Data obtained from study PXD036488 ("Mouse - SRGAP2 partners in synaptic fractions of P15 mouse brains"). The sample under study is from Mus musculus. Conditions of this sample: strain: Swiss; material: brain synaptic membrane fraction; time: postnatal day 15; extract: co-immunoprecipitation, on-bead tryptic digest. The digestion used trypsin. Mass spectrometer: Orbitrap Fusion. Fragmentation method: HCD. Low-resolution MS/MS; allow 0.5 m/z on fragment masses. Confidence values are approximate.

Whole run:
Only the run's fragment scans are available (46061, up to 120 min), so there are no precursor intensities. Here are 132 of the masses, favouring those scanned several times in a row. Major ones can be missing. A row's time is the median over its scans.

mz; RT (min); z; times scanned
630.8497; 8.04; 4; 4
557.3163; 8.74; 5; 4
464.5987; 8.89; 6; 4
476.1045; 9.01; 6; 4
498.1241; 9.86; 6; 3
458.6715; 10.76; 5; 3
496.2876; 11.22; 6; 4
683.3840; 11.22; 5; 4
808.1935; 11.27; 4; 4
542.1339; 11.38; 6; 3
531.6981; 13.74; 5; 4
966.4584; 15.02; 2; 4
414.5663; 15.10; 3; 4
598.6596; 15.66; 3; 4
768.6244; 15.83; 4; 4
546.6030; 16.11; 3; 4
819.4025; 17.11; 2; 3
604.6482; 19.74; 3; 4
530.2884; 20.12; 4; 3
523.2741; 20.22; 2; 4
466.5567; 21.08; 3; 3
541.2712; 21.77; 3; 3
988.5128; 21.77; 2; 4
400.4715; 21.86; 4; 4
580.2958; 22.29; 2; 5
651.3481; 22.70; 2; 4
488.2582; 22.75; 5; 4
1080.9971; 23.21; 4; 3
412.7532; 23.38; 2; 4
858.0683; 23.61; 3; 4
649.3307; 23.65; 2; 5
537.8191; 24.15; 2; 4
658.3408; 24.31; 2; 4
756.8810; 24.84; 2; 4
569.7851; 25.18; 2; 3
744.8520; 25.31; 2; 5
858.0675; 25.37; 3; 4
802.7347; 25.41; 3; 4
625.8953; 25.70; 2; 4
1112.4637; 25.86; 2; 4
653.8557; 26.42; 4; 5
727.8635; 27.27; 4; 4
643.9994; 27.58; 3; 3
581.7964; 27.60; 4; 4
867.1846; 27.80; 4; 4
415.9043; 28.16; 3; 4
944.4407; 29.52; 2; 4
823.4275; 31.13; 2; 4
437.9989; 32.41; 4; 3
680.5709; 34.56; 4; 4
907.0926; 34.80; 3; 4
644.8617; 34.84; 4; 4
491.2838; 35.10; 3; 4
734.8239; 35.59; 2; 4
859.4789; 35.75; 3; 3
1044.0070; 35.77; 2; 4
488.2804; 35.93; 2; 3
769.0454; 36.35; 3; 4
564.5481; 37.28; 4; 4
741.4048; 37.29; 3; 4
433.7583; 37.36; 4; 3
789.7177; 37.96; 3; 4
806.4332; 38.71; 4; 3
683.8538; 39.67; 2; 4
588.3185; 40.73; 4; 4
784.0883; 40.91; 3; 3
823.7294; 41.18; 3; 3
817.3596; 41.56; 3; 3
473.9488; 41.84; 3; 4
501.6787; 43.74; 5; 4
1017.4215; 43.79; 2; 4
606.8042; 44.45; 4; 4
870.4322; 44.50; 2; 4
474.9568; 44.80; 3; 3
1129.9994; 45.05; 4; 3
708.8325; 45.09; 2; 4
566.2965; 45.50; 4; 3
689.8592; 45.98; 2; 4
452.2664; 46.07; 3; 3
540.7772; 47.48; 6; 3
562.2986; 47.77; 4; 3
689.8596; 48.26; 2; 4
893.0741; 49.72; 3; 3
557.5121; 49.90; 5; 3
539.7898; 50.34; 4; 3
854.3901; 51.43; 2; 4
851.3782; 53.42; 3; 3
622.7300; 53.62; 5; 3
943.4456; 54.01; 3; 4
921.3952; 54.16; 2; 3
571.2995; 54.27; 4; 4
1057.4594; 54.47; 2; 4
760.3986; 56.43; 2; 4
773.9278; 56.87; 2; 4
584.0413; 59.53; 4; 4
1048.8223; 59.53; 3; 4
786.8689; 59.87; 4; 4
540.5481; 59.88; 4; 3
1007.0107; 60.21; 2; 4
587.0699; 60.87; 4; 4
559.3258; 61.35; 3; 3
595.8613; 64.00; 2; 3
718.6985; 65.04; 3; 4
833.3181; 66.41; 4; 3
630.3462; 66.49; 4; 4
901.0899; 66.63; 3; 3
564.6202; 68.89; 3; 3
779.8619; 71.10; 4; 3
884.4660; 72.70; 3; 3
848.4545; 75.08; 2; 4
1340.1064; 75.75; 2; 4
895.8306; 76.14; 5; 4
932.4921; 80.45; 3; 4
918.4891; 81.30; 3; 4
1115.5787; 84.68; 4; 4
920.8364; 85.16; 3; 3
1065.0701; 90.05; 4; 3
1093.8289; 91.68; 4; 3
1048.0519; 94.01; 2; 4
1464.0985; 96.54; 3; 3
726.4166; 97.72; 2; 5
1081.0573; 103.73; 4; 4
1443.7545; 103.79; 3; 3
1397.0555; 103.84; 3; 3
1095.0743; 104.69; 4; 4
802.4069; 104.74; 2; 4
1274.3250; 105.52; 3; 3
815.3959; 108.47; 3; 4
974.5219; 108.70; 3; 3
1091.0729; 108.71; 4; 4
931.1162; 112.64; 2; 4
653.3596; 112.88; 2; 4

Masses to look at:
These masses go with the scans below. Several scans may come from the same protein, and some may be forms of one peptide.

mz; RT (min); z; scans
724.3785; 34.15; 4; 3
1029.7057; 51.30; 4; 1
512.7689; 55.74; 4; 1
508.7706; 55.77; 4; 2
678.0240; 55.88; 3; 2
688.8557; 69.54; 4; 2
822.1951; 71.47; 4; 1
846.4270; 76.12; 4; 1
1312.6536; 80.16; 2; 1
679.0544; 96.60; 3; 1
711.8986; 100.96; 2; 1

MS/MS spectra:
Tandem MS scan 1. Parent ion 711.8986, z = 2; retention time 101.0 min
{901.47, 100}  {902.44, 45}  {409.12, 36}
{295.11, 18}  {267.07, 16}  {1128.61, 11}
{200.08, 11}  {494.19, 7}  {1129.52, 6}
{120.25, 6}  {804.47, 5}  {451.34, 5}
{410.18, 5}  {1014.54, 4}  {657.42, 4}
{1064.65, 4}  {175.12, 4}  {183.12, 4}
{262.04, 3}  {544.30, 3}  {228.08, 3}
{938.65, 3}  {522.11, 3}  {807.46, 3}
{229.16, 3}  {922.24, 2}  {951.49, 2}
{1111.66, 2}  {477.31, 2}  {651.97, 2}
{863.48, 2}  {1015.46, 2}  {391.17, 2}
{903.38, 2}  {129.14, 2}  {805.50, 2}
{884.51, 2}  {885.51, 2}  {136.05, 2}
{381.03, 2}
Assigned peaks: 175.12 y1 | 200.08 y3-H2O 2+ or y3-NH3 2+ | 267.07 a2 | 295.11 b2 | 391.17 b3-H2O | 409.12 b3 | 410.18 b3 iso1 | 451.34 y7 2+ | 494.19 a4 | 522.11 b4 | 544.30 y4 | 657.42 y5 | 804.47 y6 | 805.50 y6 iso1 | 884.51 y7-NH3 | 901.47 y7 | 902.44 y7 iso1 | 1014.54 y8 | 1015.46 y8 iso1 | 1111.66 y9-NH3 | 1128.61 y9 | 1129.52 y9 iso1
Leading candidate: FFNIPFLQLQR [firm]
Protein: Rab-like protein 6 (Rabl6, Q5U3K5)

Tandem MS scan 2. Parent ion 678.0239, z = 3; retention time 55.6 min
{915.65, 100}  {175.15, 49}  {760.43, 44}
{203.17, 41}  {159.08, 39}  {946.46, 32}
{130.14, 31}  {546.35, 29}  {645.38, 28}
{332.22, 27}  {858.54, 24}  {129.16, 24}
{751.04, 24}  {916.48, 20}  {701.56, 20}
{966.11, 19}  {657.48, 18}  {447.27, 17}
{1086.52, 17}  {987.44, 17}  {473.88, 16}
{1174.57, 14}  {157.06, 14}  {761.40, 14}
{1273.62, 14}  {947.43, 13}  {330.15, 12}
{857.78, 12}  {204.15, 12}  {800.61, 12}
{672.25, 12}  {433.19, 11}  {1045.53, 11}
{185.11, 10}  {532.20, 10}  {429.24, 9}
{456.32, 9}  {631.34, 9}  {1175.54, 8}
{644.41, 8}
Assigned peaks: 129.16 y1-H2O | 130.14 y1-NH3 | 159.08 W immonium | 175.15 a2 | 185.11 b2-H2O | 203.17 b2 | 204.15 y2 | 332.22 y3 | 429.24 y4-H2O | 433.19 b4 | 447.27 y4 | 473.88 y8 2+ | 532.20 b5 | 546.35 y5 | 631.34 b6 | 644.41 y17 3+ | 645.38 y6 | 672.25 precursor-H2O 3+ | 701.56 y12 2+ | 751.04 y13 2+ | 760.43 y7 | 761.40 y7 iso1 | 800.61 y14 2+ | 857.78 y15 2+ | 915.65 y16 2+ | 946.46 y8 | 947.43 y8 iso1 | 966.11 y17 2+ | 987.44 b9 | 1045.53 y9 | 1086.52 b10 | 1174.57 y10 | 1175.54 y10 iso1 | 1273.62 y11
Leading candidate: TTDDVVKVEVWDVVDKGK [firm]
Protein: Rab-like protein 6 (Rabl6, Q5U3K5)

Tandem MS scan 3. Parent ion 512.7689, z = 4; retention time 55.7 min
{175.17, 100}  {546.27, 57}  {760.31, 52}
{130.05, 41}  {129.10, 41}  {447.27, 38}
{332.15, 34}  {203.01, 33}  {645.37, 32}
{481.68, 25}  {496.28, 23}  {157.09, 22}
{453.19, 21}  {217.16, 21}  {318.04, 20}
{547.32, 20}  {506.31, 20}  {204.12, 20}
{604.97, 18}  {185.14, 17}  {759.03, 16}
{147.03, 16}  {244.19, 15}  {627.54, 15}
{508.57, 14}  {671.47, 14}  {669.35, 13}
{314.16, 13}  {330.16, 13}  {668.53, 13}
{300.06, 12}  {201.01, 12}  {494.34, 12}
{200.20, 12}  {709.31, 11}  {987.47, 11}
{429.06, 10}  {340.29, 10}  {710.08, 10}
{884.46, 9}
Compared with scan 2, this peptide measures about 16.00 Da heavier. Shared peaks include that scan's b2, b9, y3, y4, y5, y6 and y7. Shifted by that mass, divided by the ion's charge: scan 2's y8 2+ to 481.68, y12 2+ to 709.31, y13 2+ to 759.03.
Assigned peaks: 129.10 y1-H2O | 130.05 y1-NH3 | 147.03 y1 | 175.17 a2 | 203.01 b2 | 217.16 b4 2+ | 300.06 b3-H2O | 314.16 y3-H2O | 318.04 b3 | 332.15 y3 | 447.27 y4 | 481.68 y8 2+ | 494.34 b9 2+ | 506.31 y13 3+ | 508.57 precursor-H2O 4+ | 546.27 y5 | 547.32 y5 iso1 | 645.37 y6 | 709.31 y12 2+ | 759.03 y13 2+ | 760.31 y7 | 987.47 b9
Leading candidate: TTDDVVKVEVW(+15.99)DVVDKGK [good]
Protein: Rab-like protein 6 (Rabl6, Q5U3K5)

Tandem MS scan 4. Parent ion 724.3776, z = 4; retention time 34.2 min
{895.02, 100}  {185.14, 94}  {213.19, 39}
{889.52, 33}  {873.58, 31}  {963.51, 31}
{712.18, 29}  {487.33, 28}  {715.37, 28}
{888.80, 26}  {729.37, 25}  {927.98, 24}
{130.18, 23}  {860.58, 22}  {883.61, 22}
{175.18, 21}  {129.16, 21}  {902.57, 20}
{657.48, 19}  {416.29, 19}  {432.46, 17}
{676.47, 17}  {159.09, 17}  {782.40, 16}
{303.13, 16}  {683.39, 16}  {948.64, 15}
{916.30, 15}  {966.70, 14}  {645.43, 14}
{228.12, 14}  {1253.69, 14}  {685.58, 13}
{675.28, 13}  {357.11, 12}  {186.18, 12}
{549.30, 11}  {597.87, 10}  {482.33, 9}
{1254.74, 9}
Assigned peaks: 175.18 y1 | 185.14 a2 | 213.19 b2 | 303.13 y2 | 357.11 b4 | 416.29 y3 | 482.33 y8 2+ | 487.33 y4 | 715.37 y13 2+ | 729.37 y6 | 782.40 b8 | 895.02 y25 3+ | 902.57 b18 2+ | 927.98 y26 3+ | 963.51 y8 | 966.70 b19 2+
Leading candidate: LVGSEQAPGRDKNIPAGLQSM(+15.99)NQALQR [firm]
Protein: Rab-like protein 6 (Rabl6, Q5U3K5)

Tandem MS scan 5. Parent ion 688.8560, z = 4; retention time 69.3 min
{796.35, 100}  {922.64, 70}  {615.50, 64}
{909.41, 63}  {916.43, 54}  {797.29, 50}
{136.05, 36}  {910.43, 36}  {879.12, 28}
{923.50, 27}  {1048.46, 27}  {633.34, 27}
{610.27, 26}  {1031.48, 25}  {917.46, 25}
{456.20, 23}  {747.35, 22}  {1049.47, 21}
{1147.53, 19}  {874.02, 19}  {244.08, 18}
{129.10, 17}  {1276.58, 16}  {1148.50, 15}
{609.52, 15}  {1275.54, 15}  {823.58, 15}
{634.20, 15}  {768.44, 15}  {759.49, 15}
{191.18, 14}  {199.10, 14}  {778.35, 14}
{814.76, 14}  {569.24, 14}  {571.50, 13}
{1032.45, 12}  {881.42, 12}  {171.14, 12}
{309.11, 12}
Assigned peaks: 129.10 y1-H2O | 136.05 Y immonium | 610.27 y4 | 615.50 y15 3+ | 633.34 b5 | 747.35 y5 | 759.49 y12 2+ | 778.35 b6-H2O | 796.35 b6 | 797.29 b6 iso1 | 823.58 y13 2+ | 874.02 y14 2+ | 881.42 a7 | 909.41 b7 | 910.43 b7 iso1 | 922.64 y15 2+ | 1031.48 y8-NH3 | 1032.45 y8-NH3 iso1 | 1048.46 y8 | 1049.47 y8 iso1 | 1147.53 y9 | 1148.50 y9 iso1 | 1275.54 y10
Leading candidate: KFVEEYIPTQEIQVTSIHWNYK [firm]
Protein: Rab-like protein 6 (Rabl6, Q5U3K5)

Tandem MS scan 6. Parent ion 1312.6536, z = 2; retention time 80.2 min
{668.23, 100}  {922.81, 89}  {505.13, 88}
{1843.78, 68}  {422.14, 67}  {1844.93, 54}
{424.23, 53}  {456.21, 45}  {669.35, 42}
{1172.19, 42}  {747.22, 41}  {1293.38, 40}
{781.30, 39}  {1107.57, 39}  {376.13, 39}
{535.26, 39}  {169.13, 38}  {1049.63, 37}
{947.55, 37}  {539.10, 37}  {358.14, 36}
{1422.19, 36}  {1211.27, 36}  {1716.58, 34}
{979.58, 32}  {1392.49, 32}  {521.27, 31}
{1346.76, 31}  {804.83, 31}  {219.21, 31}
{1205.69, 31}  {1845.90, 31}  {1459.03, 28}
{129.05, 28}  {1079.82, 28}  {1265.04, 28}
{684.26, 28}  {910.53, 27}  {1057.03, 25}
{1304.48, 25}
Relative to scan 5, this peptide measures about 128.10 Da lighter. Shared peaks include that scan's y5 and y15 2+. Shifted by that mass: scan 5's b5 to 505.13 (b4 here), b6 to 668.23 (b5 here), b7 to 781.30 (b6 here).
Assigned peaks: 129.05 y1-H2O | 219.21 a2 | 358.14 b3-H2O | 376.13 b3 | 424.23 y3 | 505.13 b4 | 668.23 b5 | 669.35 b5 iso1 | 747.22 y5 | 781.30 b6 | 922.81 y15 2+ | 947.55 y7 | 1107.57 b9 | 1304.48 precursor-NH3 2+ | 1843.78 y15 | 1844.93 y15 iso1
Leading candidate: FVEEYIPTQEIQVTSIHWNYK [good]
Protein: Rab-like protein 6 (Rabl6, Q5U3K5)

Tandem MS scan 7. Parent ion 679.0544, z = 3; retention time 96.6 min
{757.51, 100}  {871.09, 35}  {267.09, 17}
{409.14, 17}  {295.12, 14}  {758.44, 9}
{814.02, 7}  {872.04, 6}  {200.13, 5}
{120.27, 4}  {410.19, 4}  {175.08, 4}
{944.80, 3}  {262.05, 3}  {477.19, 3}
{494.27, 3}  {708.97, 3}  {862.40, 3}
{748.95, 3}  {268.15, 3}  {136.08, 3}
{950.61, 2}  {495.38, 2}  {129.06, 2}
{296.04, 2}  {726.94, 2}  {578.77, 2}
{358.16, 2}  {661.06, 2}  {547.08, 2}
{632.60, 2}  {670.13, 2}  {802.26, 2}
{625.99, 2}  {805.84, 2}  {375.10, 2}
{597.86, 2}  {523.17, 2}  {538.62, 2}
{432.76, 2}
Compared with scan 1, the neutral mass is about 612.36 Da heavier. The peaks in common include scan 1's b2, b3 and y1. Shifted by that mass, divided by the ion's charge: that scan's y7 2+ to 757.51 (y12 2+ here).
Assigned peaks: 175.08 y1 | 267.09 a2 | 295.12 b2 | 409.14 b3 | 410.19 b3 iso1 | 494.27 a4 | 578.77 y9 2+ | 708.97 y11 2+ | 757.51 y12 2+ | 814.02 y13 2+ | 871.09 y14 2+ | 944.80 y15 2+
Leading candidate: FFNIPFLQLQRETLLR [good]
Protein: Rab-like protein 6 (Rabl6, Q5U3K5)

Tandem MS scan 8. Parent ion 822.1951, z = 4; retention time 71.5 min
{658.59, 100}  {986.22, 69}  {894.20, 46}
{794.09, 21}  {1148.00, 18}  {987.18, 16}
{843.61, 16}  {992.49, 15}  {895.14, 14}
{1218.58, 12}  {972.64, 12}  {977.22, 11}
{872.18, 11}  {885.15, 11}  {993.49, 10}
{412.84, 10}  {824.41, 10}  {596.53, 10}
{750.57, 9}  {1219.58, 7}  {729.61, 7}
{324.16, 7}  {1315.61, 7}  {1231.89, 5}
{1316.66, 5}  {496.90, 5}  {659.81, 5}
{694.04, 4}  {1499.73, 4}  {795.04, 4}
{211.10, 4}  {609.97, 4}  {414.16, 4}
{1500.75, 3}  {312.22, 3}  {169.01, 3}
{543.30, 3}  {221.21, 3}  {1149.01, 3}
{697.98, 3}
Assigned peaks: 412.84 y8 2+ | 414.16 y4 | 496.90 y10 2+ | 543.30 y5 | 596.53 b17 3+ | 658.59 b12 2+ or y13 2+ | 694.04 b13 2+ | 729.61 b14 2+ | 750.57 y15 2+ | 794.09 b15 2+ | 824.41 y8 | 843.61 b16 2+ | 885.15 b17-H2O 2+ | 894.20 b17 2+ | 986.22 y20 2+ or b19 2+ | 992.49 y10 | 993.49 y10 iso1 | 1148.00 b22 2+ or y24-H2O 2+ | 1218.58 y12 or b11 | 1231.89 b24 2+ | 1499.73 y15 | 1500.75 y15 iso1
Leading candidate: RSIISRLFGTSPAAEVTPSPPEPAPALEAPAR [good]
Protein: Rab-like protein 6 (Rabl6, Q5U3K5)

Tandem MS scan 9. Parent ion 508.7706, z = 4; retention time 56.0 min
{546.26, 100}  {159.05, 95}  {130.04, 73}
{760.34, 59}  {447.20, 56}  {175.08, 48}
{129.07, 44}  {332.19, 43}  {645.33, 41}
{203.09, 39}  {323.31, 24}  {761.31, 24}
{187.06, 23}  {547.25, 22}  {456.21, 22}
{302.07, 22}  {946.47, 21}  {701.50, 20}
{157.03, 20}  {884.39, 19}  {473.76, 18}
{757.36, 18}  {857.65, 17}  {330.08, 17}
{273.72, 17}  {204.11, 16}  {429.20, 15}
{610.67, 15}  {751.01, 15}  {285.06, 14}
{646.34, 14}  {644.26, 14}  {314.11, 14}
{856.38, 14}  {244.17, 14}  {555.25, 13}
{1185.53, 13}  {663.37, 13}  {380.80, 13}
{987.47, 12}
Same neutral mass as scan 2, at another charge and at about the same time. The peaks in common include that scan's y5, y6, y7, y8, y8 2+, y12 2+, y13 2+ and y17 3+.
Assigned peaks: 129.07 y1-H2O | 130.04 y1-NH3 | 159.05 W immonium | 175.08 a2 | 187.06 y2-NH3 | 203.09 b2 | 204.11 y2 | 273.72 y5 2+ | 314.11 y3-H2O or y6-H2O 2+ | 323.31 y6 2+ | 332.19 y3 | 380.80 y7 2+ | 429.20 y4-H2O | 447.20 y4 | 473.76 y8 2+ | 546.26 y5 | 547.25 y5 iso1 | 610.67 y16 3+ or b16 3+ | 644.26 y17 3+ | 645.33 y6 | 646.34 y6 iso1 | 701.50 y12 2+ | 751.01 y13 2+ | 760.34 y7 | 761.31 y7 iso1 | 946.47 y8 | 987.47 b9
Leading candidate: TTDDVVKVEVWDVVDKGK [firm]
Protein: Rab-like protein 6 (Rabl6, Q5U3K5)

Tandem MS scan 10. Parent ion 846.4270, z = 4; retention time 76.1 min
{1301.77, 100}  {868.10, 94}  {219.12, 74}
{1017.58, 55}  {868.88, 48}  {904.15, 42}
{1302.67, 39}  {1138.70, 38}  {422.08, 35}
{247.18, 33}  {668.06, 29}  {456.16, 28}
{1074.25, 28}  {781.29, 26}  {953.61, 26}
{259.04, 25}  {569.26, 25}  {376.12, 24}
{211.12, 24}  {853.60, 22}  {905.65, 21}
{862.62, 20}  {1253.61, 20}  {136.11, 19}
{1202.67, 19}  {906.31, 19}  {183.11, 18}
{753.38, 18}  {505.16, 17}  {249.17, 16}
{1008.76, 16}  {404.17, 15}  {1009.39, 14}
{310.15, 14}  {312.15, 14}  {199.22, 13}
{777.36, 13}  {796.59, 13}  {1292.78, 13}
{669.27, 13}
Compared with scan 6, this peptide measures about 758.39 Da heavier. Shared peaks include that scan's b3, b4, b5 and b6. Shifted by that mass, divided by the ion's charge: scan 6's y15 2+ to 1301.77 (y22 2+ here).
Assigned peaks: 136.11 Y immonium | 219.12 a2 | 247.18 b2 | 376.12 b3 | 505.16 b4 | 569.26 y14 3+ | 668.06 b5 | 777.36 y7 | 781.29 b6 | 853.60 y14 2+ | 868.10 y22 3+ | 904.15 y15 2+ | 905.65 y8 or y23 3+ | 953.61 y16 2+ | 1017.58 y17 2+ | 1074.25 y18 2+ | 1138.70 y19 2+ | 1202.67 y20 2+ | 1253.61 y21 2+ | 1292.78 y22-H2O 2+ | 1301.77 y22 2+
Leading candidate: FVEEYIPTQEIQVTSIHWNYKTTDDVVK [firm]
Protein: Rab-like protein 6 (Rabl6, Q5U3K5)

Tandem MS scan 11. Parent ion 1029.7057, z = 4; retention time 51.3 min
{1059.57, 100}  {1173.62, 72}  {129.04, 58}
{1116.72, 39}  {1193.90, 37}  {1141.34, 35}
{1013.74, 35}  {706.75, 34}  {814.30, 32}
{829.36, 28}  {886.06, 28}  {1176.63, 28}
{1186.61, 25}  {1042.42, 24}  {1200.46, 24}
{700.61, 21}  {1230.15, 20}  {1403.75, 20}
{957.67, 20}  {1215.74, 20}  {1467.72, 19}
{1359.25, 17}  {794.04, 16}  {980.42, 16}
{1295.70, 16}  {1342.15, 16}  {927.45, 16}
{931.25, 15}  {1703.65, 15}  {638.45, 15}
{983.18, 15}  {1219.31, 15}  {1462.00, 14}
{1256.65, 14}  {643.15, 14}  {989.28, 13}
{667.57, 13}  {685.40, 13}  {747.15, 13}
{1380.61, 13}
Assigned peaks: 129.04 a2 or y1-H2O | 638.45 b7 | 643.15 b13 2+ | 685.40 y6 | 700.61 b14 2+ | 794.04 b16 2+ | 814.30 y7 | 829.36 b17 2+ | 886.06 b18 2+ | 927.45 y8 | 1042.42 y9 | 1059.57 y19 2+ | 1116.72 y20 2+ | 1141.34 y10 | 1173.62 y22 2+ | 1230.15 y23 2+ | 1256.65 y11 | 1703.65 y15
Leading candidate: VGAKGPQQDSDSDDGEALGGNPM(+15.99)VAGFQDDVDIEDQTHGK [good]
Protein: Rab-like protein 6 (Rabl6, Q5U3K5)

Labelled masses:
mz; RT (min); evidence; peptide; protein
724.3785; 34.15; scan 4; LVGSEQAPGRDKNIPAGLQSM(+15.99)NQALQR; Rabl6
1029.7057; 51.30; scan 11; VGAKGPQQDSDSDDGEALGGNPM(+15.99)VAGFQDDVDIEDQTHGK; Rabl6
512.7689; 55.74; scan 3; TTDDVVKVEVW(+15.99)DVVDKGK; Rabl6
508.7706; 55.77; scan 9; TTDDVVKVEVWDVVDKGK; Rabl6
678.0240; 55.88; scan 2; TTDDVVKVEVWDVVDKGK; Rabl6
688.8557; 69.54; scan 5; KFVEEYIPTQEIQVTSIHWNYK; Rabl6
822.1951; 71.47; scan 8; RSIISRLFGTSPAAEVTPSPPEPAPALEAPAR; Rabl6
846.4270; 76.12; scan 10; FVEEYIPTQEIQVTSIHWNYKTTDDVVK; Rabl6
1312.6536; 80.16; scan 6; FVEEYIPTQEIQVTSIHWNYK; Rabl6
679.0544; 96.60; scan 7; FFNIPFLQLQRETLLR; Rabl6
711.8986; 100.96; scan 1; FFNIPFLQLQR; Rabl6

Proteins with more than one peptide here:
- Scans 1, 2, 3, 4, 5, 6, 7, 8, 9, 10 and 11: 9 peptides of Rab-like protein 6 (Rabl6, Q5U3K5). These scans cover residues 8-34, 67-106, 226-241, 367-398 and 427-466 of its 725 residues.